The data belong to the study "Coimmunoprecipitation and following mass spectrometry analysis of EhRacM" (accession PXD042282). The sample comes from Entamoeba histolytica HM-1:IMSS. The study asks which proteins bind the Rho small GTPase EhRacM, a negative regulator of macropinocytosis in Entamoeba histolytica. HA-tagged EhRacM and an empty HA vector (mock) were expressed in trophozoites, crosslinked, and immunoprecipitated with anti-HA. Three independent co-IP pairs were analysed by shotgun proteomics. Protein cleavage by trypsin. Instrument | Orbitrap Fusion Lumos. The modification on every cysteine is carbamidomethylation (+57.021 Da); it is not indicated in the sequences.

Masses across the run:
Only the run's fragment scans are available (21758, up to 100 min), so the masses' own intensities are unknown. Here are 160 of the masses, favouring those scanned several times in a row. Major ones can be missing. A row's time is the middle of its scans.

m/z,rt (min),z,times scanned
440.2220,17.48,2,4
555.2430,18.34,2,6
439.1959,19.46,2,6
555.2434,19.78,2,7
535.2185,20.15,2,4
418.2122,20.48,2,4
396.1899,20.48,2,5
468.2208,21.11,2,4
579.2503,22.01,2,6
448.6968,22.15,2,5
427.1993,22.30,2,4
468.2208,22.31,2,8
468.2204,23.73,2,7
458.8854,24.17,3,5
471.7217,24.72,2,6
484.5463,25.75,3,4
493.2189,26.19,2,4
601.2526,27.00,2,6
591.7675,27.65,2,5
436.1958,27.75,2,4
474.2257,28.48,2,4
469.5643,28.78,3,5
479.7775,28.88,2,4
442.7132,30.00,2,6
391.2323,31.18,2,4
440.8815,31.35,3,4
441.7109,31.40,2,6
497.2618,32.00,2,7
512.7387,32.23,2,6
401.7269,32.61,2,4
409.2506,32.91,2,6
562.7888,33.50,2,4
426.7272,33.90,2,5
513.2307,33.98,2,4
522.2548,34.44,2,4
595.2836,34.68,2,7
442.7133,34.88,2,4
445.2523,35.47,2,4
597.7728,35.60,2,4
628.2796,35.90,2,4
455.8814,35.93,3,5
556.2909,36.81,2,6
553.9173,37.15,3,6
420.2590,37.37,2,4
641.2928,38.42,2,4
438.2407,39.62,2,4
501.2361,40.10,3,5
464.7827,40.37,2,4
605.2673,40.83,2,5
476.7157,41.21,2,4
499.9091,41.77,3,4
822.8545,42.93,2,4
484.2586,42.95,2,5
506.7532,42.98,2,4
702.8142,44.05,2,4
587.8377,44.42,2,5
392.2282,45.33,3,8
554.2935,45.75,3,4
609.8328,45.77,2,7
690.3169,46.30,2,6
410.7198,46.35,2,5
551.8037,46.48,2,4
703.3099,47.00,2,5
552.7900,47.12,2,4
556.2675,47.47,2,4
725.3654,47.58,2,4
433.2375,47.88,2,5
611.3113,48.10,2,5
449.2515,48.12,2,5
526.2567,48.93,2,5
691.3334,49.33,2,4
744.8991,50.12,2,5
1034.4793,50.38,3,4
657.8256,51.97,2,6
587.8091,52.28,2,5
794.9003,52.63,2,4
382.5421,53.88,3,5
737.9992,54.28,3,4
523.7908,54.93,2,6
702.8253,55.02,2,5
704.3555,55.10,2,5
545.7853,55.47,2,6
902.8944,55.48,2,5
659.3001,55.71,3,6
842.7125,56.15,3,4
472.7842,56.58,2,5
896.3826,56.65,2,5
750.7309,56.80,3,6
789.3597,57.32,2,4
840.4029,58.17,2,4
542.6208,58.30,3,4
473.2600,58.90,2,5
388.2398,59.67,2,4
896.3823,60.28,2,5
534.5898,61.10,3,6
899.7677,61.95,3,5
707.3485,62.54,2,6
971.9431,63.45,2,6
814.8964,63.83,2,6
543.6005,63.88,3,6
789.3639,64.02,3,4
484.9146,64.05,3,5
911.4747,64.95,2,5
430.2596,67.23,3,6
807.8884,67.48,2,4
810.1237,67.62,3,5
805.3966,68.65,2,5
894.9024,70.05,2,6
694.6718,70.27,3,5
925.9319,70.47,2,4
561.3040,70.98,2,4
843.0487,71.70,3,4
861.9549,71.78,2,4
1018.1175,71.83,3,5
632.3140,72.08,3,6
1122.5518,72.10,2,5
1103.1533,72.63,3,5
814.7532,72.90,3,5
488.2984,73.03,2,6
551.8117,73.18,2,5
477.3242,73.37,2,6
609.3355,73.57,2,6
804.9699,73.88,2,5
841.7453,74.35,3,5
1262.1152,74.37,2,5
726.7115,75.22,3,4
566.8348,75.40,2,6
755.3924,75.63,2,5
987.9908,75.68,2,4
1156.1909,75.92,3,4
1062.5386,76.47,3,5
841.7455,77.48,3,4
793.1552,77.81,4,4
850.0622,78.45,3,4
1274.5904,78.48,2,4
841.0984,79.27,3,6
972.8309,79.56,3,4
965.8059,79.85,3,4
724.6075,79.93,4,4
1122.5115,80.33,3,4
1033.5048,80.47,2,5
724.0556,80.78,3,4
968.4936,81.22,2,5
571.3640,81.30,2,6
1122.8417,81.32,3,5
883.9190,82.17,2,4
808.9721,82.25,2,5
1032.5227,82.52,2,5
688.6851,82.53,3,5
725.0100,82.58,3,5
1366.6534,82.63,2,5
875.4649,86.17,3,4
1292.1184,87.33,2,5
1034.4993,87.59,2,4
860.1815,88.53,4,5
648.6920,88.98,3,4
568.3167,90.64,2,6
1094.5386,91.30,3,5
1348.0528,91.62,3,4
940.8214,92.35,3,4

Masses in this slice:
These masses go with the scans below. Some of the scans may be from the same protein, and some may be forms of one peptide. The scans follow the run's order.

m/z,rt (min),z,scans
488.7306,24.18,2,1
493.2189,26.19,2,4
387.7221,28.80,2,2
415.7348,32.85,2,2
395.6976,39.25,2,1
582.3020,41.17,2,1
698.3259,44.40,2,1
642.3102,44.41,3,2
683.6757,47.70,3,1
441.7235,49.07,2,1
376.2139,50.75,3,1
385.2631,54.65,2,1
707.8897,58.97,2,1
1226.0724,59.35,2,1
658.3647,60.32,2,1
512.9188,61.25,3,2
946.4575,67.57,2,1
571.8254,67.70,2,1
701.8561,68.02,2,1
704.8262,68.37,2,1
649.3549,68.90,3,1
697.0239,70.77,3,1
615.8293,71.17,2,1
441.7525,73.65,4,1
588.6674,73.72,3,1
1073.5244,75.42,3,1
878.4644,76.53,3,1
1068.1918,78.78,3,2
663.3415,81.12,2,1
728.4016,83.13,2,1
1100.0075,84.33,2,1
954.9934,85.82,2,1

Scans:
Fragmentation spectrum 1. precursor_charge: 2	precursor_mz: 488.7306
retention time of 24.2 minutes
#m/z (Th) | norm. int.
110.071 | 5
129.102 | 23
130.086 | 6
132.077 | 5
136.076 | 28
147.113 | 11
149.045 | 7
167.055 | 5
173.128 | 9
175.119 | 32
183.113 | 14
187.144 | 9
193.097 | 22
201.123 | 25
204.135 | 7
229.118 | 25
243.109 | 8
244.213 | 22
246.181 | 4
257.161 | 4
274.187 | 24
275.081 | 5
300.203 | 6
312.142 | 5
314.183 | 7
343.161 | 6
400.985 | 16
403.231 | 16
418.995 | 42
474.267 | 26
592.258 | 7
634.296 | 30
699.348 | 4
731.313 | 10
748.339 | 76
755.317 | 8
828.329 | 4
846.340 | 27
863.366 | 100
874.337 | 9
Annotation: y1 175.12 | a2 201.12 | b2 229.12 | y2-NH3 257.16 | y2 274.19 | int(NC) 275.08 | b3 343.16 | y3 403.23 | y4 474.27 | y5 634.30 | y6-NH3 731.31 | y6 748.34 | y7-NH3 846.34 | y7 863.37
Shortlist:
  IDNCAEVR - 99%
Source protein: Diacylglycerol kinase (EHI_129320, C4M9W5)

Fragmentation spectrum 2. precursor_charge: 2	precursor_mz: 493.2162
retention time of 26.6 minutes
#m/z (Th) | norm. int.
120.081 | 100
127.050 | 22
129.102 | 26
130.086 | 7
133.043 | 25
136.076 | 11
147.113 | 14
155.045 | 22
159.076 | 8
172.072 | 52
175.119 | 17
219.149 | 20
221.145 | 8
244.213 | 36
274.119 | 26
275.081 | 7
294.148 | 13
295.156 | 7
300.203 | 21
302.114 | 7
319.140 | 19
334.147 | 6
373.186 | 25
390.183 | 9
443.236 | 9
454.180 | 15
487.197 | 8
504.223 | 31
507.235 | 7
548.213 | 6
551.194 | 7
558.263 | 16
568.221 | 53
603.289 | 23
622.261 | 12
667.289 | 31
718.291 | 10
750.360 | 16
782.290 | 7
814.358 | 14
Annotation: imm. F 120.08 | y1-H2O 129.10 | y1-NH3 130.09 | imm. C(cam) 133.04 | y1 147.11 | b2-NH3 155.05 | b2 172.07 | int(NC) 275.08 | y2 294.15 | b3-NH3 302.11 | b3 319.14 | y5^2+ 334.15 | y3-CH4SO 390.18 | y3 454.18 | y4-CH4SO 504.22 | y4-NH3 551.19 | y4 568.22 | y5-CH4SO 603.29 | y5 667.29 | y6-CH4SO 750.36 | y6 814.36
Shortlist:
  GNFVNCM(+15.99)K - 99%
Source protein: Mitochondrial carrier protein, putative (EHI_095150, C4M4S8)

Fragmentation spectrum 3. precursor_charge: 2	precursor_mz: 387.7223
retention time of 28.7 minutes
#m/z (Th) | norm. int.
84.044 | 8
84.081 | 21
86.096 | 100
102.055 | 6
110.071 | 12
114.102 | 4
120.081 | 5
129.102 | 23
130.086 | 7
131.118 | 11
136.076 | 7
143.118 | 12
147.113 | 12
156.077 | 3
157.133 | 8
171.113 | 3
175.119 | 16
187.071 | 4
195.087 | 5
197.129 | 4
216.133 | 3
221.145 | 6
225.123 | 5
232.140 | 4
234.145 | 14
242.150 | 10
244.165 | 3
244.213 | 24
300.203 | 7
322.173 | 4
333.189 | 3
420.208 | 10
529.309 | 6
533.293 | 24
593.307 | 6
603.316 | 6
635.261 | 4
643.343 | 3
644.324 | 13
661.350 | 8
Annotation: imm. E-H2O 84.04 | imm. K-NH3 84.08 | imm. L/I 86.10 | imm. E 102.06 | y1-H2O 129.10 | y1-NH3 130.09 | int(IG-CO) 143.12 | y1 147.11 | int(IG) 171.11 | int(GE) 187.07 | y2-H2O 216.13 | b2-NH3 225.12 | y2 234.15 | b2 242.15 | y6-H2O^2+ 322.17 | y4 420.21 | y5 533.29 | y6-H2O 643.34 | y6-NH3 644.32 | y6 661.35
Shortlist:
  IQIGESK - 99%
Source protein: aspartyl aminopeptidase (EHI_021340, C4M049)

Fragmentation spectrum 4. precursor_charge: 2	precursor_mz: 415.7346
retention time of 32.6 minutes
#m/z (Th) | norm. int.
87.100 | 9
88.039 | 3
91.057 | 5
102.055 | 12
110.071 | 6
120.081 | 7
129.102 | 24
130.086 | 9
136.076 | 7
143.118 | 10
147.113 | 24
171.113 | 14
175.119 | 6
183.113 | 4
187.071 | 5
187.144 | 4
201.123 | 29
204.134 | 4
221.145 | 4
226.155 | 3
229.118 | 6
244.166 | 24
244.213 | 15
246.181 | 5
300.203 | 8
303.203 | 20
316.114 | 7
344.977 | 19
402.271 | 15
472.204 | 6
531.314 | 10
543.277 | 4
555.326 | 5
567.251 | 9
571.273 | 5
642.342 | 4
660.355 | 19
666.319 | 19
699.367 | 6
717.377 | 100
Annotation: imm. E 102.06 | y1-H2O 129.10 | y1-NH3 130.09 | a2 143.12 | y1 147.11 | b2 171.11 | int(GE) 187.07 | int(EV-CO) 201.12 | int(EV) 229.12 | y2 246.18 | y3 303.20 | int(GEE) 316.11 | y4 402.27 | y5 531.31 | y6-H2O 642.34 | y6 660.36 | y7-H2O 699.37 | y7 717.38
Shortlist:
  LGEEVGVK - 99%
Source protein: aspartyl aminopeptidase (EHI_021340, C4M049)

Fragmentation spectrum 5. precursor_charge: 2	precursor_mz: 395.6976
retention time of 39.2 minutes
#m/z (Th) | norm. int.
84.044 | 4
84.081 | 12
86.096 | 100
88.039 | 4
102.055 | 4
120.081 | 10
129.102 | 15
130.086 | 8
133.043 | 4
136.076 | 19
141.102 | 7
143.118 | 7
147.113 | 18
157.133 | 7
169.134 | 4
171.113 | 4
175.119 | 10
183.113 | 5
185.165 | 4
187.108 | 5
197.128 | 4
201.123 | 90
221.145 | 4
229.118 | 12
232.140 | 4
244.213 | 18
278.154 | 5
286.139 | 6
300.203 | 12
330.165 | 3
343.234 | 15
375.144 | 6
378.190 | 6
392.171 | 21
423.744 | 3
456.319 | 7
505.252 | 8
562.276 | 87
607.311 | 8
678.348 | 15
Annotation: imm. L/I 86.10 | a1 88.04 | imm. C(cam) 133.04 | int(LG-CO) 143.12 | int(LG) 171.11 | y1 175.12 | a2 201.12 | b2 229.12 | y2 232.14 | b3 286.14 | y3-NH3 375.14 | y3 392.17 | y4 505.25 | y5 562.28
Shortlist:
  DLGICGR - 99%
Source protein: aspartyl aminopeptidase (EHI_021340, C4M049)

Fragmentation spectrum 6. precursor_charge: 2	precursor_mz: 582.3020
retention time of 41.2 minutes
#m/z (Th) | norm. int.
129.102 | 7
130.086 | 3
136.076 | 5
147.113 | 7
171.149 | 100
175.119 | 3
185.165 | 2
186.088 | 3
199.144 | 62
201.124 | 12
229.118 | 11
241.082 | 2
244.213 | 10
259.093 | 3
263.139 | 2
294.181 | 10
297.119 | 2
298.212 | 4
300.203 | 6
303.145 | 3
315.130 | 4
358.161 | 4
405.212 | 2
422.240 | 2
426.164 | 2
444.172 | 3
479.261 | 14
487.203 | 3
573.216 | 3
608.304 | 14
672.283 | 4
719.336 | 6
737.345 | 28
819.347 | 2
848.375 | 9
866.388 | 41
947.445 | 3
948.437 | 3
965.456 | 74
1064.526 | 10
Annotation: y1-H2O 129.10 | y1-NH3 130.09 | y1 147.11 | a2 171.15 | int(GQ) 186.09 | b2 199.14 | int(VE-CO) 201.12 | int(VE) 229.12 | int(EE-H2O) 241.08 | int(EE) 259.09 | y2 294.18 | int(EGQ-H2O) 297.12 | b3 298.21 | int(EGQ) 315.13 | int(VEE) 358.16 | y3-NH3 405.21 | y3 422.24 | int(EEGQ) 444.17 | y4 479.26 | int(VEEE) 487.20 | y5 608.30 | y6-H2O 719.34 | y6 737.35 | y7-H2O 848.38 | y7 866.39 | y8-H2O 947.45 | y8-NH3 948.44 | y8 965.46 | y9 1064.53
Shortlist:
  VVVEEEGQFK - 99%
Source protein: aspartyl aminopeptidase (EHI_021340, C4M049)

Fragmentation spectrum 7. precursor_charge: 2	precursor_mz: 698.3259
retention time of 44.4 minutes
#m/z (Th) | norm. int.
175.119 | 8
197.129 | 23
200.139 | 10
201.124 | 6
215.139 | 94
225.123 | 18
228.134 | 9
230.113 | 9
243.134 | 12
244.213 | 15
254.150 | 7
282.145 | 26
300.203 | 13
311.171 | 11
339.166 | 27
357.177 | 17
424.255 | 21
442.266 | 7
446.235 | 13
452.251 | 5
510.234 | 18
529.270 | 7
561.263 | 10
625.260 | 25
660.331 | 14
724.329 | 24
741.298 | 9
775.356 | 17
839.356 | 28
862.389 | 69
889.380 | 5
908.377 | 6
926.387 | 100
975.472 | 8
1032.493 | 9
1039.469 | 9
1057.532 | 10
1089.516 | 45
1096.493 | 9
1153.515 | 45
Annotation: y1 175.12 | int(IS) 201.12 | a2 215.14 | b2-H2O 225.12 | int(IGG) 228.13 | b2 243.13 | b3-H2O 282.15 | b4-H2O 339.17 | b4 357.18 | y4-CH4SO 446.24 | b5-H2O 452.25 | y4 510.23 | y5-CH4SO 561.26 | y5 625.26 | y6-CH4SO 660.33 | y6 724.33 | y7-CH4SO 775.36 | y7 839.36 | y8-CH4SO 862.39 | y8-H2O 908.38 | y8 926.39 | y9-CH4SO 975.47 | y10-CH4SO 1032.49 | y9 1039.47 | y11-CH4SO 1089.52 | y10 1096.49 | y11 1153.52
Shortlist:
  EIGGISDVDSM(+15.99)TR - 99%
Source protein: aspartyl aminopeptidase (EHI_021340, C4M049)

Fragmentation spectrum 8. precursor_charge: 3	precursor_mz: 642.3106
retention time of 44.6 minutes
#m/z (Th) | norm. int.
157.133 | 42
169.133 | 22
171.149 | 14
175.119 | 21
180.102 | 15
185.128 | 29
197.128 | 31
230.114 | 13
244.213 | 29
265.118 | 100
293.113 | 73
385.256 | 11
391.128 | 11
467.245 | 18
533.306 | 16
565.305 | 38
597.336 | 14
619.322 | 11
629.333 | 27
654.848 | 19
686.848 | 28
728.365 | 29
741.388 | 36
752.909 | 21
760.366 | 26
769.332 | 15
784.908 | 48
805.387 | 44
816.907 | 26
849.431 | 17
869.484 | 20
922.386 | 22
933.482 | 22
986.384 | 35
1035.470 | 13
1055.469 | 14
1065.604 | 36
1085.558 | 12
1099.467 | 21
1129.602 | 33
Annotation: int(PV-CO) 169.13 | y1 175.12 | int(PV) 197.13 | a2 265.12 | b2 293.11 | y3 385.26 | int(M(+15.99)DGA) 391.13 | y8^2+ 467.25 | y10-CH4SO^2+ 533.31 | y10^2+ 565.31 | y12-CH4SO^2+ 597.34 | y5 619.32 | y12^2+ 629.33 | y13-CH4SO^2+ 654.85 | y13^2+ 686.85 | y14-CH4SO^2+ 728.37 | y7-CH4SO 741.39 | y14^2+ 760.37 | y15-CH4SO^2+ 784.91 | y7 805.39 | y15^2+ 816.91 | y8-CH4SO 869.48 | y8 933.48 | y10-CH4SO 1065.60 | y10 1129.60
Shortlist:
  YELM(+15.99)DGAPVKGESM(+15.99)PIR - 99%
Source protein: Vacuolar sorting protein 26, putative (EHI_062490, A0A8U0WP80)

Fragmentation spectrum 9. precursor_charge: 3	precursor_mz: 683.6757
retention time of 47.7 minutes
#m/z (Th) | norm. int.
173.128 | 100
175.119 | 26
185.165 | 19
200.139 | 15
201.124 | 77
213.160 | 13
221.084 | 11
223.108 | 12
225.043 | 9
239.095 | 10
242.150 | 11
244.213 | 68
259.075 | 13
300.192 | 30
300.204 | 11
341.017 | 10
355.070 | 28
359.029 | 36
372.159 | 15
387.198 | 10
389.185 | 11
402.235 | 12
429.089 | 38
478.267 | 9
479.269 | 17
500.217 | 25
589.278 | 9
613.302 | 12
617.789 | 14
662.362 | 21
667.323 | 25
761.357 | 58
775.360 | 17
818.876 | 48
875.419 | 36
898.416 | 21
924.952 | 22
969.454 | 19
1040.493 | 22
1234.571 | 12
Annotation: a2 173.13 | y1 175.12 | int(IV-CO) 185.17 | b2 201.12 | int(IV) 213.16 | b3 300.19 | y3 387.20 | y10^2+ 589.28 | y11^2+ 617.79 | y12^2+ 667.32 | y6 761.36 | y14^2+ 775.36 | y15^2+ 818.88 | y16^2+ 875.42 | y7 898.42 | y17^2+ 924.95 | y8 969.45 | y9 1040.49 | y11 1234.57
Shortlist:
  SIVLSTDVGHAAHPNYPDR - 99%
Source protein: aspartyl aminopeptidase (EHI_021340, C4M049)

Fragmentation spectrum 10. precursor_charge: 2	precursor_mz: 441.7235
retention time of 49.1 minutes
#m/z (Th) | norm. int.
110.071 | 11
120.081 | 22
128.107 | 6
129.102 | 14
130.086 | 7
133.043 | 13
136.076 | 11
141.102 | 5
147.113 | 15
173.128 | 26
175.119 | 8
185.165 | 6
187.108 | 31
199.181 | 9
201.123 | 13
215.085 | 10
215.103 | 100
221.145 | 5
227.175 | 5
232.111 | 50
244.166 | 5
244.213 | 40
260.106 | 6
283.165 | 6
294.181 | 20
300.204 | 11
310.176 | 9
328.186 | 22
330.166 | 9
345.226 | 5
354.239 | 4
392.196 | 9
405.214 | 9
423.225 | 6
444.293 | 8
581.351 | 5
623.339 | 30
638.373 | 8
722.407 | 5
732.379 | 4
Annotation: imm. F 120.08 | y1-H2O 129.10 | y1-NH3 130.09 | a1 133.04 | y1 147.11 | a2 232.11 | b2 260.11 | y2 294.18 | int(SIE) 330.17 | y3-H2O 405.21 | y3 423.23 | y5 623.34 | y6 722.41
Shortlist:
  CVSIEFK - 99%
Source protein: Vacuolar sorting protein 26, putative (EHI_062490, A0A8U0WP80)

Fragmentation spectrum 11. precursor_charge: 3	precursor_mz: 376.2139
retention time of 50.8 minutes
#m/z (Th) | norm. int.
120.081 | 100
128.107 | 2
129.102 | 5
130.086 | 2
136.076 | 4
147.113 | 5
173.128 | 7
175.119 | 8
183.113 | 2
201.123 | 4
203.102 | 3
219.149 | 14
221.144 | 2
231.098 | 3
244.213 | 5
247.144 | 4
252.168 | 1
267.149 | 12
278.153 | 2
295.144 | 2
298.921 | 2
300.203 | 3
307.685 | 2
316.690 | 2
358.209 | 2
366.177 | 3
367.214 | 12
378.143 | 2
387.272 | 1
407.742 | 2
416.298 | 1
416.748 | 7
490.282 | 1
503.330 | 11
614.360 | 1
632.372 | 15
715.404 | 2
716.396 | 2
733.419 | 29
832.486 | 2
Annotation: imm. F 120.08 | int(VT-CO) 173.13 | y1 175.12 | int(VT-H2O) 183.11 | int(VT) 201.12 | int(TE-CO) 203.10 | int(FV-CO) 219.15 | int(TE) 231.10 | int(FV) 247.14 | y4^2+ 252.17 | a2 267.15 | b2 295.14 | y5-H2O^2+ 307.69 | y5^2+ 316.69 | y6-H2O^2+ 358.21 | y6^2+ 367.21 | y7-H2O^2+ 407.74 | y3 416.30 | y7^2+ 416.75 | y8^2+ 490.28 | y4 503.33 | y5-H2O 614.36 | y5 632.37 | y6-H2O 715.40 | y6-NH3 716.40 | y6 733.42 | y7 832.49
Shortlist:
  FFVTESLKR - 99%
Source protein: Mitochondrial carrier protein, putative (EHI_095150, C4M4S8)

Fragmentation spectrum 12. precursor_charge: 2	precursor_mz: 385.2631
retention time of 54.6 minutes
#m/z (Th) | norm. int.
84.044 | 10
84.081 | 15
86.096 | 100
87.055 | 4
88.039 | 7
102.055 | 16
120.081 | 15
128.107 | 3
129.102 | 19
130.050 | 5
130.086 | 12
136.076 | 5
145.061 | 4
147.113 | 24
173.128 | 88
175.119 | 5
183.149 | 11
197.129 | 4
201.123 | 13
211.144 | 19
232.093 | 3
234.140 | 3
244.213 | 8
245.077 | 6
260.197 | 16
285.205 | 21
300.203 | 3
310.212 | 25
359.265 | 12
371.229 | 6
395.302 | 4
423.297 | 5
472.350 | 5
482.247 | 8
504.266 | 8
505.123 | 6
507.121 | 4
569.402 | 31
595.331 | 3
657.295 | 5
Annotation: imm. K-NH3 84.08 | imm. L/I 86.10 | y1-H2O 129.10 | y1-NH3 130.09 | y1 147.11 | a2 173.13 | int(IP-CO) 183.15 | b2 201.12 | int(IP) 211.14 | y2 260.20 | y5^2+ 285.21 | int(PIV) 310.21 | y3 359.27 | int(IPIV) 423.30 | y4 472.35 | y5 569.40
Shortlist:
  SIPIVIK - 50%
  SIPIVLK - 50%
Mass alone cannot separate the I and L versions.
Source protein: aspartyl aminopeptidase (EHI_021340, C4M049)

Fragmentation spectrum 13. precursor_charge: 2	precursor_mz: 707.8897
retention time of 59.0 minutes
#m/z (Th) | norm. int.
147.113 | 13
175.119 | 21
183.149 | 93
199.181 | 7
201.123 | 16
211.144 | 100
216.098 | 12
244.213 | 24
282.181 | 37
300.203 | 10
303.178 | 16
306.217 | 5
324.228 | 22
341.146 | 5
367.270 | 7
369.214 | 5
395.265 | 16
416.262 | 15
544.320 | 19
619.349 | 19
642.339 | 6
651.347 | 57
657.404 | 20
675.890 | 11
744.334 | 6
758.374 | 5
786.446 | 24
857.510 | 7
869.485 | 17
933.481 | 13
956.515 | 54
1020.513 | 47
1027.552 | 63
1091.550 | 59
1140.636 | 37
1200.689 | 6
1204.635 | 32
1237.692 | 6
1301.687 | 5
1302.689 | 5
Annotation: y1 175.12 | a2 183.15 | b2 211.14 | int(PLA) 282.18 | y2 303.18 | b3-H2O 306.22 | b3 324.23 | a4 367.27 | int(PLAS) 369.21 | b4 395.27 | y3 416.26 | y4 544.32 | y11-CH4SO^2+ 619.35 | y11-H2O^2+ 642.34 | y11^2+ 651.35 | y5 657.40 | p-CH4SO^2+ 675.89 | b7 758.37 | y6 786.45 | y7-CH4SO 869.49 | y7 933.48 | y8-CH4SO 956.52 | y8 1020.51 | y9-CH4SO 1027.55 | y9 1091.55 | y10-CH4SO 1140.64 | y10 1204.64 | y11-CH4SO 1237.69 | y11 1301.69 | y11 isotope 1302.69
Shortlist:
  LPLASM(+15.99)ELQIQR - 99%
Source protein: Vacuolar sorting protein 26, putative (EHI_062490, A0A8U0WP80)

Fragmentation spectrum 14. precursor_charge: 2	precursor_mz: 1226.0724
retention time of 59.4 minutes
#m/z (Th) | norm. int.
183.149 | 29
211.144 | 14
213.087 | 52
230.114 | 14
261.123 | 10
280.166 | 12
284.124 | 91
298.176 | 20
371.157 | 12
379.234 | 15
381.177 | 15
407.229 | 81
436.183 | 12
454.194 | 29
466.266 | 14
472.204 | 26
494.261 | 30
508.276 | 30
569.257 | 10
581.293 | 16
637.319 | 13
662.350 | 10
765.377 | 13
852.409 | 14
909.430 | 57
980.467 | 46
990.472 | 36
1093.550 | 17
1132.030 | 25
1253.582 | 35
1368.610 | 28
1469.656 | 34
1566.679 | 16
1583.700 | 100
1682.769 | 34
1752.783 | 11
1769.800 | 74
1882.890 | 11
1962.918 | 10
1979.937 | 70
Annotation: int(PI-CO) 183.15 | int(PI) 211.14 | int(PD) 213.09 | int(PY) 261.12 | int(PIS-H2O) 280.17 | int(PDA) 284.12 | int(PIS) 298.18 | int(SPDA) 371.16 | int(PDAP) 381.18 | y3 407.23 | b5-H2O 454.19 | b5 472.20 | int(PDAPI) 494.26 | y4 508.28 | b6 569.26 | int(PDAPIS) 581.29 | y5 637.32 | y6 765.38 | y7 852.41 | y8 909.43 | y9 980.47 | y18^2+ 990.47 | y10 1093.55 | y21^2+ 1132.03 | y11 1253.58 | y12 1368.61 | y13 1469.66 | y14-NH3 1566.68 | y14 1583.70 | y15 1682.77 | y16-NH3 1752.78 | y16 1769.80 | y17 1882.89 | y18-NH3 1962.92 | y18 1979.94
Shortlist:
  TSPDAPISVNTDCLAGSQETPYK - 99%
Source protein: Vacuolar sorting protein 26, putative (EHI_062490, A0A8U0WP80)

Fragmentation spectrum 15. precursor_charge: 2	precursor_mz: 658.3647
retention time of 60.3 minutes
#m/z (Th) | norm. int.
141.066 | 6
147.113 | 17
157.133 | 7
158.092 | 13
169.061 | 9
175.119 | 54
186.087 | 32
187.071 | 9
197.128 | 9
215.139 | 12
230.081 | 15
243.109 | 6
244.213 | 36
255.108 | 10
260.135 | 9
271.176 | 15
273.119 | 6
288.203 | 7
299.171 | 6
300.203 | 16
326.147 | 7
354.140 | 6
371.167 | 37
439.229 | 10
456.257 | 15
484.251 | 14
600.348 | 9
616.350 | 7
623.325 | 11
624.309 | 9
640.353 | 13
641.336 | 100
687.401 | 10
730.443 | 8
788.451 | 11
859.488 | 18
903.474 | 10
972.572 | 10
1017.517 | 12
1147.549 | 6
Annotation: y1 147.11 | a2 158.09 | b2-NH3 169.06 | b2 186.09 | b3-H2O 255.11 | b3 273.12 | int(AIN) 299.17 | b4-H2O 326.15 | b5-H2O 439.23 | y7 730.44 | y8 859.49 | y9 972.57
Shortlist:
  ANSAIEAINTIAK - 99%
Source protein: Mitochondrial carrier protein, putative (EHI_095150, C4M4S8)
Likely interfering peptide: EGLNDTAENLLK (2+, m/z 658.84): b2 187.07 | y6 687.40 | y7 788.45 | y8 903.47 | y9 1017.52

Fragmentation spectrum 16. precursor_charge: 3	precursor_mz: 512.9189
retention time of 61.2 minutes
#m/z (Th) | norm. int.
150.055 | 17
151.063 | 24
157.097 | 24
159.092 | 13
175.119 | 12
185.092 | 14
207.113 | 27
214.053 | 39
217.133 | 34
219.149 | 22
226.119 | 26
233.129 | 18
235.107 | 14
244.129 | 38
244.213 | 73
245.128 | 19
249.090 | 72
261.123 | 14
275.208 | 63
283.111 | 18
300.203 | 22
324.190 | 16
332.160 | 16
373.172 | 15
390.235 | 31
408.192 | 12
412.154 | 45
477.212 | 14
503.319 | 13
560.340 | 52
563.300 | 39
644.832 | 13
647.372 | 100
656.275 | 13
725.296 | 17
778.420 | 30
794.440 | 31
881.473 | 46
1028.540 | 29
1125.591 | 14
Annotation: b2-CH4SO 185.09 | int(FS-CO) 207.11 | int(PF-CO) 217.13 | int(YP-CO) 233.13 | int(FS) 235.11 | int(DK) 244.13 | int(PF) 245.13 | b2 249.09 | int(YP) 261.12 | y2 275.21 | y6^2+ 324.19 | int(PFS) 332.16 | int(SGID) 373.17 | y3 390.24 | int(YPF) 408.19 | b3 412.15 | y4 503.32 | y5 560.34 | y10^2+ 563.30 | y11^2+ 644.83 | y6 647.37 | b5 656.28 | b6-H2O 725.30 | y7 794.44 | y8 881.47 | y9 1028.54 | y10 1125.59
Shortlist:
  TM(+15.99)YPFSFSGIDKK - 99%
Source protein: Vacuolar sorting protein 26, putative (EHI_062490, A0A8U0WP80)

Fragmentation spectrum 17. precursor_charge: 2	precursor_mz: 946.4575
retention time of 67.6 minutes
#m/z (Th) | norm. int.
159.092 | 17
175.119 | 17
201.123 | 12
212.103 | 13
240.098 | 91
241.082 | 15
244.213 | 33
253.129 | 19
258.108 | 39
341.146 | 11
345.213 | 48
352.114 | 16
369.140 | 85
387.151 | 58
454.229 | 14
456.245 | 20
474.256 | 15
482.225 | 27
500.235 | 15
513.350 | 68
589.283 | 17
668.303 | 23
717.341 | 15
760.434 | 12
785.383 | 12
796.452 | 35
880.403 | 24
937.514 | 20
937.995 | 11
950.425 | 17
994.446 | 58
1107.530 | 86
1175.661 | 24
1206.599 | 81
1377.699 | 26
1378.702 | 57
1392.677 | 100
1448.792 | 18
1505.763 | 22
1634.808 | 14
Annotation: imm. W 159.09 | b2-H2O 240.10 | b2-NH3 241.08 | b2 258.11 | y3 345.21 | b3-H2O 369.14 | b3 387.15 | y4-H2O 456.25 | y4 474.26 | b4-H2O 482.23 | b4 500.24 | y5 589.28 | b5-H2O 668.30 | y6 717.34 | b6 785.38 | y7 880.40 | y8 994.45 | y9 1107.53 | y10 1206.60 | y11 1392.68 | y12 1505.76 | y13 1634.81
Shortlist:
  EQEIWVINYQDEPTK - 99%
Source protein: Vacuolar sorting protein 26, putative (EHI_062490, A0A8U0WP80)

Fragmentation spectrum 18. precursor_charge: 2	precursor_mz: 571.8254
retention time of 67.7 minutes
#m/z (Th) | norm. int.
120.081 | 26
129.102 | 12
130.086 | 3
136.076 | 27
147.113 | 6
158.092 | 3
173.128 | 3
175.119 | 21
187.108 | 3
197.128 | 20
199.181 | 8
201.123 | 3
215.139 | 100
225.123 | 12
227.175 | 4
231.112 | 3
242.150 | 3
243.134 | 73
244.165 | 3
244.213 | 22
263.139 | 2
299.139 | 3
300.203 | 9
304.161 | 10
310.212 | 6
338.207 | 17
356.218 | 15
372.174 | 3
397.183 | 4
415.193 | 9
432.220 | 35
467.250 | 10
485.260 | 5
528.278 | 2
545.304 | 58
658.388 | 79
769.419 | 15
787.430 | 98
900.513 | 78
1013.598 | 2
Annotation: y1-NH3 158.09 | y1 175.12 | int(LL-CO) 199.18 | a2 215.14 | b2-H2O 225.12 | int(LL) 227.18 | int(IQ) 242.15 | b2 243.13 | y2 304.16 | b3-H2O 338.21 | b3 356.22 | y3-NH3 415.19 | y3 432.22 | b4-H2O 467.25 | b4 485.26 | y4-NH3 528.28 | y4 545.30 | y5 658.39 | y6-H2O 769.42 | y6 787.43 | y7 900.51 | y8 1013.60
Shortlist:
  ELLELIQER - 99%
Source protein: aspartyl aminopeptidase (EHI_021340, C4M049)

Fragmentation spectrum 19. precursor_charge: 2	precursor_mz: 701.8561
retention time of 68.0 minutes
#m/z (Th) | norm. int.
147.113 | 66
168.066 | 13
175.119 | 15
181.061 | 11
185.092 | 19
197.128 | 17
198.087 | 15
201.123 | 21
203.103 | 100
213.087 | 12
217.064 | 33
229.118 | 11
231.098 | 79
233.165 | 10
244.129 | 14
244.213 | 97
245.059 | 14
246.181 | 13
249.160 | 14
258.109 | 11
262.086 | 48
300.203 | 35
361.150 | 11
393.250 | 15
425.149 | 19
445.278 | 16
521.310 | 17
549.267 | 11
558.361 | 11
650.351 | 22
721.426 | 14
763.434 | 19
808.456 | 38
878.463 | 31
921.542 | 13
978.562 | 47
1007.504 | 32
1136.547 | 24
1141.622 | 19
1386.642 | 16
Annotation: y1 147.11 | b2-CH4SO 198.09 | b2-NH3 245.06 | b2 262.09 | b3-CH4SO 361.15 | b3 425.15 | y4 445.28 | y5 558.36 | y6 721.43 | y7 808.46 | y8 921.54 | y9 978.56 | y10 1141.62
Shortlist:
  M(+15.99)NYGLSYLNAIK - 99%
Source protein: Diacylglycerol kinase (EHI_129320, C4M9W5)
Likely interfering peptide: TEVDKM(+15.99)SYEEDLEQFVK (3+, m/z 702.66): b2 231.10 | y2 246.18 | y3 393.25 | y4 521.31 | y5 650.35 | y6 763.43 | y7 878.46 | y8 1007.50 | y9 1136.55 | y11 1386.64

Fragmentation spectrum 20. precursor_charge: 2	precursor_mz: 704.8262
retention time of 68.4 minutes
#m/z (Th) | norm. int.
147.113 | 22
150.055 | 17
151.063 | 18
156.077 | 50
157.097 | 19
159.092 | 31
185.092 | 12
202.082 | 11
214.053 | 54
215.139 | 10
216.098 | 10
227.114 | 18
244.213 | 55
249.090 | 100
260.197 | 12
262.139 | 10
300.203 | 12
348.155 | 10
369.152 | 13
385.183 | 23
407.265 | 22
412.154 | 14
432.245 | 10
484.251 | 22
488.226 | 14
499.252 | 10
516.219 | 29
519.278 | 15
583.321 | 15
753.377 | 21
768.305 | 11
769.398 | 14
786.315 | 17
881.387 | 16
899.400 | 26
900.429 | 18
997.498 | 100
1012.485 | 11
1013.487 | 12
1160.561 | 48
Compared with scan 16, this peptide measures about 128.10 Da lighter. Recurring here: scan 16's b2 and b3. Moved by the same mass: that scan's y2 to 147.11 (y1 here), y3 to 262.14 (y2 here), y5 to 432.25 (y4 here), y6 to 519.28 (y5 here), y8 to 753.38 (y7 here).
Annotation: y1 147.11 | b2-CH4SO 185.09 | b2 249.09 | y2 262.14 | b3-CH4SO 348.16 | b3 412.15 | y4 432.25 | y9^2+ 499.25 | y5 519.28 | y7 753.38 | y9 997.50 | y10 1160.56
Shortlist:
  TM(+15.99)YPFSFSGIDK - 99%
Source protein: Vacuolar sorting protein 26, putative (EHI_062490, A0A8U0WP80)

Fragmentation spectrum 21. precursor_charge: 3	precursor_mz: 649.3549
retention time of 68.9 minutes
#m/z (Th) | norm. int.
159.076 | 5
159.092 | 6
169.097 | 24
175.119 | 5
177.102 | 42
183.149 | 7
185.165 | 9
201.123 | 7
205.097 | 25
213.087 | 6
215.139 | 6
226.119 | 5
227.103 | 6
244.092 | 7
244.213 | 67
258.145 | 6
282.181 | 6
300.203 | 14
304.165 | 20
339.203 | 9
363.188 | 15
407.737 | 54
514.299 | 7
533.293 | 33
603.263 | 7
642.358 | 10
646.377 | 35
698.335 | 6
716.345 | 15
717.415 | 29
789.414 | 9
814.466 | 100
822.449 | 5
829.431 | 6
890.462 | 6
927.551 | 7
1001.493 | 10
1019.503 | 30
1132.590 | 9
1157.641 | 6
Annotation: int(PA) 169.10 | a2 177.10 | int(LS) 201.12 | b2 205.10 | y2-H2O 258.15 | int(LPA) 282.18 | b3 304.17 | int(PAIG) 339.20 | y3 363.19 | y8^2+ 407.74 | y5 533.29 | b6-H2O 642.36 | y6 646.38 | y7 717.42 | b7 789.41 | y8 814.47 | b8 890.46 | y9 927.55 | b9-H2O 1001.49 | b9 1019.50 | b10 1132.59 | y11 1157.64
Shortlist:
  GFVIDKETELPAIGLSEK - 99%
Source protein: aspartyl aminopeptidase (EHI_021340, C4M049)

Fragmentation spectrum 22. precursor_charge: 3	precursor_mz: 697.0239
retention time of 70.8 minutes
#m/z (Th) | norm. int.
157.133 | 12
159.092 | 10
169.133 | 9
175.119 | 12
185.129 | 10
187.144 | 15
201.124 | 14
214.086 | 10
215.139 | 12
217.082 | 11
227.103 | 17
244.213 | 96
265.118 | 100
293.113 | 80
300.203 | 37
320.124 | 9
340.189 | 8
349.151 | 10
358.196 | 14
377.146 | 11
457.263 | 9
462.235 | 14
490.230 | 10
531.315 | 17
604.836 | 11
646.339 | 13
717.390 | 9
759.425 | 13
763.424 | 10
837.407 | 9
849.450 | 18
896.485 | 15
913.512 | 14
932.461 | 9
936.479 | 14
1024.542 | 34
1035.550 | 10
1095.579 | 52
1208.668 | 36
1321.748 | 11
Annotation: int(IA-CO) 157.13 | int(IA) 185.13 | int(SL) 201.12 | a2 265.12 | b2 293.11 | int(N(+0.98)GF) 320.12 | int(GN(+0.98)GF) 377.15 | y5 531.32 | y12^2+ 604.84 | y6 646.34 | y7 759.43 | y15^2+ 763.42 | y17^2+ 849.45 | y8 896.49 | y10 1024.54 | y11 1095.58 | y12 1208.67 | y13 1321.75
Shortlist:
  YEVGN(+0.98)GFIIAGAHLDSPSLK - 95%
Source protein: aspartyl aminopeptidase (EHI_021340, C4M049)

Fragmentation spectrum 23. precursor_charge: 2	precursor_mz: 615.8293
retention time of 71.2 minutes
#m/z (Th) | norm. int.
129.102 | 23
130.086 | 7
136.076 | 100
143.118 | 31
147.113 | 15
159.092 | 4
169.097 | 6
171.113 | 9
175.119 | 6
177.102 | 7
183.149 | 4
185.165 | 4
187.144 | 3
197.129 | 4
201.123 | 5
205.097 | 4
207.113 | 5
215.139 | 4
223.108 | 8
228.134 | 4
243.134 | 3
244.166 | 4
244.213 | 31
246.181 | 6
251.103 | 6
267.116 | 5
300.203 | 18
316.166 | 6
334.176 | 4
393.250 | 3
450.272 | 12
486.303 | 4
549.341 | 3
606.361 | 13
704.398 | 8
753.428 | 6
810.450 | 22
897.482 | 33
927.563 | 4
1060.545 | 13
Annotation: y1-H2O 129.10 | y1-NH3 130.09 | imm. Y 136.08 | a2 143.12 | y1 147.11 | b2 171.11 | int(GF-CO) 177.10 | int(GF) 205.10 | int(YS-CO) 223.11 | y2 246.18 | int(YS) 251.10 | b3-H2O 316.17 | b3 334.18 | y3 393.25 | y4 450.27 | y5 549.34 | y6 606.36 | y7 753.43 | y8 810.45 | y9 897.48 | y10 1060.55
Shortlist:
  GLYSGFGVGFVK - 99%
Source protein: Mitochondrial carrier protein, putative (EHI_095150, C4M4S8)

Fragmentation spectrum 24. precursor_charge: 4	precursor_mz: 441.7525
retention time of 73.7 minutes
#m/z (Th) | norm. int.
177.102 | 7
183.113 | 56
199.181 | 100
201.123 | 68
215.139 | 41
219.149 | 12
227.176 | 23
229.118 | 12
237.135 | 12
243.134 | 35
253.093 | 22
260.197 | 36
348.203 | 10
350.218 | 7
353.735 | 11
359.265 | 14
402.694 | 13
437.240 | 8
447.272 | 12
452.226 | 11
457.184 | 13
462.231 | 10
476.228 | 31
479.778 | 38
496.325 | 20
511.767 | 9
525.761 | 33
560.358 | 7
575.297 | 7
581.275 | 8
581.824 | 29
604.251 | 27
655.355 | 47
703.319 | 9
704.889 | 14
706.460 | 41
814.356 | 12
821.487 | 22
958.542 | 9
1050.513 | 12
Annotation: a2 199.18 | int(EV-CO) 201.12 | int(LE-CO) 215.14 | b2 227.18 | int(EV) 229.12 | int(HV) 237.14 | int(LE) 243.13 | int(HD) 253.09 | y2 260.20 | int(PIH) 348.20 | int(IHV) 350.22 | y6^2+ 353.74 | y3 359.27 | y11^3+ 437.24 | int(PIHV) 447.27 | int(GFHD) 457.18 | y8^2+ 479.78 | y4 496.33 | int(PIHVI) 560.36 | y10^2+ 581.82 | y11^2+ 655.36 | y12^2+ 704.89 | y6 706.46 | y7 821.49 | y8 958.54
Shortlist:
  LLEVFGFHDPIHVIK - 99%
Source protein: Diacylglycerol kinase (EHI_129320, C4M9W5)

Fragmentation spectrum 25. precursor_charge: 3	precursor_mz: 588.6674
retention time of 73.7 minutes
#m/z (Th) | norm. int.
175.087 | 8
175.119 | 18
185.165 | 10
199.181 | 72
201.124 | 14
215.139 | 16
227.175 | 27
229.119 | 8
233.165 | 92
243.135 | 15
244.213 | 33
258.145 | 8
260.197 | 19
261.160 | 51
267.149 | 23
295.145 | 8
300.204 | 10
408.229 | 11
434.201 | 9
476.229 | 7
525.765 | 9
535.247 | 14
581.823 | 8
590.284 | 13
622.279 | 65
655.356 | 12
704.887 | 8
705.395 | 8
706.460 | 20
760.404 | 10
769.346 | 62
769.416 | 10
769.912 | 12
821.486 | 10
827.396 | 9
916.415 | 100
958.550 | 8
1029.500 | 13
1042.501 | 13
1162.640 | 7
Same neutral mass as scan 24, at another charge and at about the same time. Shared peaks include that scan's b2, y2, y6, y7, y8, y10^2+, y11^2+ and y12^2+.
Annotation: a2 199.18 | b2 227.18 | y2 260.20 | y10^2+ 581.82 | y11^2+ 655.36 | y12^2+ 704.89 | y12^2+ isotope 705.40 | y6 706.46 | y13-H2O^2+ 760.40 | y13^2+ 769.42 | y13^2+ isotope 769.91 | y7 821.49 | y8 958.55 | y10 1162.64
Shortlist:
  LLEVFGFHDPIHVIK - 99%
Source protein: Diacylglycerol kinase (EHI_129320, C4M9W5)

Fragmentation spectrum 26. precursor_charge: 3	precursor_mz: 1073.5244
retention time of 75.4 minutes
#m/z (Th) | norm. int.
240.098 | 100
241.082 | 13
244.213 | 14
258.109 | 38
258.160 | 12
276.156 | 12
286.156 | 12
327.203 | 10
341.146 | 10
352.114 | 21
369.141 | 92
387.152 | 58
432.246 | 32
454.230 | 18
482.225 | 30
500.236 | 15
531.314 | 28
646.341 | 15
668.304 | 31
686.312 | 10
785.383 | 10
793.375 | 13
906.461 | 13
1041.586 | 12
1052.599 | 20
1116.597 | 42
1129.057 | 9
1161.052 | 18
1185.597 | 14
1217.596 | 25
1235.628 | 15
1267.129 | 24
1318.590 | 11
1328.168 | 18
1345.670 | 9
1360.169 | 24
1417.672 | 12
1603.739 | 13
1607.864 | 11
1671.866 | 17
Against scan 17, the neutral mass is about 1326.65 Da heavier. The peaks in common include scan 17's b2, b3, b4 and b6. Moved by the same mass: that scan's y3 to 1671.87 (y15 here).
Annotation: b2-H2O 240.10 | b2-NH3 241.08 | b2 258.11 | int(WV-CO) 258.16 | y2 276.16 | int(WV) 286.16 | int(VIN) 327.20 | b3-H2O 369.14 | b3 387.15 | y4 432.25 | b4-H2O 482.23 | b4 500.24 | y5 531.31 | y6 646.34 | b5-H2O 668.30 | b5 686.31 | b6 785.38 | y7 793.38 | y8 906.46 | y10-CH4SO 1052.60 | y10 1116.60 | y20-CH4SO^2+ 1129.06 | y20^2+ 1161.05 | y21-CH4SO^2+ 1185.60 | y21^2+ 1217.60 | y22^2+ 1267.13 | y23-CH4SO^2+ 1328.17 | y12 1345.67 | y23^2+ 1360.17 | y15-CH4SO 1607.86 | y15 1671.87
Shortlist:
  EQEIWVINYQDEPTKNDPILM(+15.99)DVGVEK - 99%
Source protein: Vacuolar sorting protein 26, putative (EHI_062490, A0A8U0WP80)

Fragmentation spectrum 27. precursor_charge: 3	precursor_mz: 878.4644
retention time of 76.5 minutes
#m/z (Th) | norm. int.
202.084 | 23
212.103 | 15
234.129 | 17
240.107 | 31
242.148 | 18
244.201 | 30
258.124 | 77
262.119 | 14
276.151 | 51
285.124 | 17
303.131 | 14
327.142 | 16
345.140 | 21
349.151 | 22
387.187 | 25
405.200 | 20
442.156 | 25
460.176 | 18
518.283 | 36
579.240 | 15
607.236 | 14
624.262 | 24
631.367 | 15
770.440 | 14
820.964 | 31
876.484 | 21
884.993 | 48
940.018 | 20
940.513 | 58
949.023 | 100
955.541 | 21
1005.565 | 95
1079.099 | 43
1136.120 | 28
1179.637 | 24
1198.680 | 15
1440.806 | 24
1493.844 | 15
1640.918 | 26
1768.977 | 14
Annotation: int(SN) 202.08 | int(PN) 212.10 | int(IQ) 242.15 | int(NF) 262.12 | int(TSN) 303.13 | b4-H2O 345.14 | int(SNF) 349.15 | y3-H2O 387.19 | y3 405.20 | y4 518.28 | b6-NH3 607.24 | b6 624.26 | y5 631.37 | y13^2+ 770.44 | y14^2+ 820.96 | y15-NH3^2+ 876.48 | y15^2+ 884.99 | y16-H2O^2+ 940.02 | y16-NH3^2+ 940.51 | y16^2+ 949.02 | y8 955.54 | y17^2+ 1005.57 | y18^2+ 1079.10 | y19^2+ 1136.12 | y10 1198.68 | y12 1440.81 | y14 1640.92 | y15 1768.98
Shortlist:
  SSTSNFIQQTVELSRPNIILEEK - 99%
Source protein: Vacuolar sorting protein 26, putative (EHI_062490, A0A8U0WP80)

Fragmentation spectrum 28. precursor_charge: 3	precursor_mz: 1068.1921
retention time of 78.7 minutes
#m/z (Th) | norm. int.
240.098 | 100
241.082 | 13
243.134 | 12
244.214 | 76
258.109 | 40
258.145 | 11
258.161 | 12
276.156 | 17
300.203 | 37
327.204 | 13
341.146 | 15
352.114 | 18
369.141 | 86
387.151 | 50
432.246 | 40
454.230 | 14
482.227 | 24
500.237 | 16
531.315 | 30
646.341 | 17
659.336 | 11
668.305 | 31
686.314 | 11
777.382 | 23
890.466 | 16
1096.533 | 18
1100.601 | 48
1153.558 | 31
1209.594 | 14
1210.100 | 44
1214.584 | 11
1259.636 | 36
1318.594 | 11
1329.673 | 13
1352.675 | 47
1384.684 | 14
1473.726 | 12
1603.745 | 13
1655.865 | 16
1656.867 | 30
Against scan 26, the neutral mass is about 16.00 Da lighter. The peaks in common include that scan's b2, b3, b4, b5, y2, y4, y5 and y6. Shifted by that mass: that scan's y7 to 777.38, y8 to 890.47, y10 to 1100.60, y12 to 1329.67, y15 to 1655.87.
Annotation: b2-H2O 240.10 | b2-NH3 241.08 | int(EI) 243.13 | b2 258.11 | y2-H2O 258.15 | y2 276.16 | int(VIN) 327.20 | b3-H2O 369.14 | b3 387.15 | y4 432.25 | b4-H2O 482.23 | b4 500.24 | y5 531.32 | y6 646.34 | b5-H2O 668.31 | b5 686.31 | y7 777.38 | y8 890.47 | y10 1100.60 | y21^2+ 1209.59 | y12 1329.67 | y15 1655.87 | y15 isotope 1656.87
Shortlist:
  EQEIWVINYQDEPTKNDPILMDVGVEK - 99%
Source protein: Vacuolar sorting protein 26, putative (EHI_062490, A0A8U0WP80)

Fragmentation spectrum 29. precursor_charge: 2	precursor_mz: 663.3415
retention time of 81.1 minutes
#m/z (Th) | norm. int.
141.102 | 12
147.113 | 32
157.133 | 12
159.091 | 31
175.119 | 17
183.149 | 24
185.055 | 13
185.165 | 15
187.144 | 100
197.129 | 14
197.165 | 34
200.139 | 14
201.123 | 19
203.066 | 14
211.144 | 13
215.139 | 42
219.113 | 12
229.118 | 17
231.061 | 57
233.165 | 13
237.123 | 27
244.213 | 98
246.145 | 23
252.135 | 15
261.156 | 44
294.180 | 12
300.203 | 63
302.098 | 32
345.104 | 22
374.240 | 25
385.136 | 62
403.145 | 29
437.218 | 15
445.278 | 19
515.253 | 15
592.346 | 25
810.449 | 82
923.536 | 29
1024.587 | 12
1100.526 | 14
Annotation: y1 147.11 | a2 203.07 | b2 231.06 | y3 261.16 | b3 302.10 | y4 374.24 | b4-H2O 385.14 | b4 403.15 | int(FAFA) 437.22 | y5 445.28 | y6 592.35 | y8 810.45 | y9 923.54 | y10 1024.59
Shortlist:
  DDATIFAFAIGGK - 99%
Source protein: aspartyl aminopeptidase (EHI_021340, C4M049)

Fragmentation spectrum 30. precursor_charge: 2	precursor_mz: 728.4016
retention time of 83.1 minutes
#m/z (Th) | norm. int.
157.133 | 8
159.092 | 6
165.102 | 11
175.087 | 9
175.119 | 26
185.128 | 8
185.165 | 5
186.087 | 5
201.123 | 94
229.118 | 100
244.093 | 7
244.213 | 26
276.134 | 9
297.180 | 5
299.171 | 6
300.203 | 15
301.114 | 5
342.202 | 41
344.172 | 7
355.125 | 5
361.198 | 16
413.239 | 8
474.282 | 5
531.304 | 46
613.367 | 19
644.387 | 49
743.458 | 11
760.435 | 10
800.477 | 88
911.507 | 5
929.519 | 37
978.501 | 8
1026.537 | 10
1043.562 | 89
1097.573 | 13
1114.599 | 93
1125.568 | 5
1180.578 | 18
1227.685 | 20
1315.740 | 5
Annotation: int(LA-CO) 157.13 | imm. W 159.09 | y1 175.12 | int(LA) 185.13 | int(AN) 186.09 | a2 201.12 | b2 229.12 | int(NE) 244.09 | int(LAN) 299.17 | int(NEG) 301.11 | b3 342.20 | y2-NH3 344.17 | y2 361.20 | b4 413.24 | y3 474.28 | y4 531.30 | y5 644.39 | y6 743.46 | y7 800.48 | y8-H2O 911.51 | y8 929.52 | y9-NH3 1026.54 | y9 1043.56 | y10-NH3 1097.57 | y10 1114.60 | y11 1227.69
Shortlist:
  DLLANEGVIGLWR - 99%
Source protein: Mitochondrial carrier protein, putative (EHI_095150, C4M4S8)

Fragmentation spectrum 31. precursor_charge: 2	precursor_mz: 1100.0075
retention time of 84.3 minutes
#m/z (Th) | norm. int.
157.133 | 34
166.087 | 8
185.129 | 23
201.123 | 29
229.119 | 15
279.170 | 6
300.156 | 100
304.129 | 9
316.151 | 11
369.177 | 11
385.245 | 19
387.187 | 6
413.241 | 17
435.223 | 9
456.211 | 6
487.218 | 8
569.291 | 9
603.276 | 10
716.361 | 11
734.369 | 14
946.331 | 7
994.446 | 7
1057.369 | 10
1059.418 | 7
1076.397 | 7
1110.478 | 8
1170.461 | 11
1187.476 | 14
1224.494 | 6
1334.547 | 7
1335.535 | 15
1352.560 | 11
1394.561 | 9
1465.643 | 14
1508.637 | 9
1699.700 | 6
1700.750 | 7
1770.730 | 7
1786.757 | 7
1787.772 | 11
Annotation: a2 157.13 | y1 166.09 | b2 185.13 | int(IS) 201.12 | int(ID) 229.12 | y2 279.17 | b3 300.16 | int(DIS) 316.15 | a4 385.25 | b4 413.24 | int(ISSF) 435.22 | int(QDDK) 487.22 | b6-H2O 569.29 | b7-H2O 716.36 | b7 734.37 | y8 994.45 | y10 1224.49 | y11-H2O 1334.55 | y11-NH3 1335.54 | y11 1352.56 | y12 1465.64
Shortlist:
  AIDISSFIQDDKQDDDNLF - 99%
Source protein: Vacuolar sorting protein 26, putative (EHI_062490, A0A8U0WP80)

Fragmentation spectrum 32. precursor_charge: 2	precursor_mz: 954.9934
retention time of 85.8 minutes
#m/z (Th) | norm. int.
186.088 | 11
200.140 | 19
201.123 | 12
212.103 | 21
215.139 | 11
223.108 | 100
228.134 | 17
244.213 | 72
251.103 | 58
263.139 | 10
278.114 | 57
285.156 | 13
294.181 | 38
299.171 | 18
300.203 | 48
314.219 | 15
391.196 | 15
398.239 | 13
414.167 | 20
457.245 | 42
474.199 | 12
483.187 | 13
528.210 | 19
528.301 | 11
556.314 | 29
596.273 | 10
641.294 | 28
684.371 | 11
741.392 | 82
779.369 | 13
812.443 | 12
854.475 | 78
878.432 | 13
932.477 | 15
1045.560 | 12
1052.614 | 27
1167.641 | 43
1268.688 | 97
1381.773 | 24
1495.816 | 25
Annotation: int(GQ) 186.09 | int(NL-CO) 200.14 | int(LT) 215.14 | a2 223.11 | int(NL) 228.13 | b2 251.10 | int(VY) 263.14 | int(YN) 278.11 | int(GQV) 285.16 | y2 294.18 | int(LGQ) 299.17 | int(YNL) 391.20 | int(VLGQ) 398.24 | b3 414.17 | y3 457.25 | b4 528.21 | y4 556.31 | b5 641.29 | y5 684.37 | y6 741.39 | y7 854.48 | y9 1052.61 | y10 1167.64 | y11 1268.69 | y12 1381.77 | y13 1495.82
Shortlist:
  SYYNLTDVVLGQVYFK - 99%
Source protein: Vacuolar sorting protein 26, putative (EHI_062490, A0A8U0WP80)

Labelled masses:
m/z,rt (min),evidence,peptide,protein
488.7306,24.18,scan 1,IDNCAEVR,Diacylglycerol kinase (C4M9W5)
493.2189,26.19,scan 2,GNFVNCM(+15.99)K,"Mitochondrial carrier protein, putative (C4M4S8)"
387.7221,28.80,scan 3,IQIGESK,aspartyl aminopeptidase (C4M049)
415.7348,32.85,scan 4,LGEEVGVK,aspartyl aminopeptidase (C4M049)
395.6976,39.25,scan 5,DLGICGR,aspartyl aminopeptidase (C4M049)
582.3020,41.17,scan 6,VVVEEEGQFK,aspartyl aminopeptidase (C4M049)
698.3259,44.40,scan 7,EIGGISDVDSM(+15.99)TR,aspartyl aminopeptidase (C4M049)
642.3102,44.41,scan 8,YELM(+15.99)DGAPVKGESM(+15.99)PIR,"Vacuolar sorting protein 26, putative (A0A8U0WP80)"
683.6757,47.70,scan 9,SIVLSTDVGHAAHPNYPDR,aspartyl aminopeptidase (C4M049)
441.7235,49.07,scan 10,CVSIEFK,"Vacuolar sorting protein 26, putative (A0A8U0WP80)"
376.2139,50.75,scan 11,FFVTESLKR,"Mitochondrial carrier protein, putative (C4M4S8)"
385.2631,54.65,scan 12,SIPIVIK (I or L uncertain),aspartyl aminopeptidase (C4M049)
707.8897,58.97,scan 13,LPLASM(+15.99)ELQIQR,"Vacuolar sorting protein 26, putative (A0A8U0WP80)"
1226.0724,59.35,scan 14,TSPDAPISVNTDCLAGSQETPYK,"Vacuolar sorting protein 26, putative (A0A8U0WP80)"
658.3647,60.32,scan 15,ANSAIEAINTIAK,"Mitochondrial carrier protein, putative (C4M4S8)"
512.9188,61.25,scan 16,TM(+15.99)YPFSFSGIDKK,"Vacuolar sorting protein 26, putative (A0A8U0WP80)"
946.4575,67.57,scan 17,EQEIWVINYQDEPTK,"Vacuolar sorting protein 26, putative (A0A8U0WP80)"
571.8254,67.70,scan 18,ELLELIQER,aspartyl aminopeptidase (C4M049)
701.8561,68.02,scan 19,M(+15.99)NYGLSYLNAIK,Diacylglycerol kinase (C4M9W5)
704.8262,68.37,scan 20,TM(+15.99)YPFSFSGIDK,"Vacuolar sorting protein 26, putative (A0A8U0WP80)"
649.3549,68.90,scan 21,GFVIDKETELPAIGLSEK,aspartyl aminopeptidase (C4M049)
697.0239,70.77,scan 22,YEVGN(+0.98)GFIIAGAHLDSPSLK,aspartyl aminopeptidase (C4M049)
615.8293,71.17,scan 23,GLYSGFGVGFVK,"Mitochondrial carrier protein, putative (C4M4S8)"
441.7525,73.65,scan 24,LLEVFGFHDPIHVIK,Diacylglycerol kinase (C4M9W5)
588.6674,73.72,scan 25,LLEVFGFHDPIHVIK,Diacylglycerol kinase (C4M9W5)
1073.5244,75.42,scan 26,EQEIWVINYQDEPTKNDPILM(+15.99)DVGVEK,"Vacuolar sorting protein 26, putative (A0A8U0WP80)"
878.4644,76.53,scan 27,SSTSNFIQQTVELSRPNIILEEK,"Vacuolar sorting protein 26, putative (A0A8U0WP80)"
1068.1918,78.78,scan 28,EQEIWVINYQDEPTKNDPILMDVGVEK,"Vacuolar sorting protein 26, putative (A0A8U0WP80)"
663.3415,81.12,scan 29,DDATIFAFAIGGK,aspartyl aminopeptidase (C4M049)
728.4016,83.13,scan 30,DLLANEGVIGLWR,"Mitochondrial carrier protein, putative (C4M4S8)"
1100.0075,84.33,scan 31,AIDISSFIQDDKQDDDNLF,"Vacuolar sorting protein 26, putative (A0A8U0WP80)"
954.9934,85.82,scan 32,SYYNLTDVVLGQVYFK,"Vacuolar sorting protein 26, putative (A0A8U0WP80)"

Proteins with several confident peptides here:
- Scans 1, 19, 24 and 25: 3 peptides of Diacylglycerol kinase (EHI_129320, C4M9W5). These scans cover residues 336-343, 395-406 and 468-482 of its 539 residues.
- Scans 2, 11, 15, 23 and 30: 5 peptides of Mitochondrial carrier protein, putative (EHI_095150, C4M4S8). These scans cover residues 51-71, 80-88, 226-238 and 244-255 of its 276 residues.
- Scans 3, 4, 5, 6, 7, 9, 12, 18, 21, 22 and 29: 11 peptides of aspartyl aminopeptidase (EHI_021340, C4M049). These scans cover residues 54-86, 118-141, 161-187, 294-319, 355-362 and 406-418 of its 435 residues.
- Scans 8, 10, 13, 14, 16, 17, 20, 26, 27, 28, 31 and 32: 11 peptides of Vacuolar sorting protein 26, putative (EHI_062490, A0A8U0WP80). These scans cover residues 77-112, 142-175, 179-194, 198-209, 229-245, 300-322 and 395-413 of its 413 residues.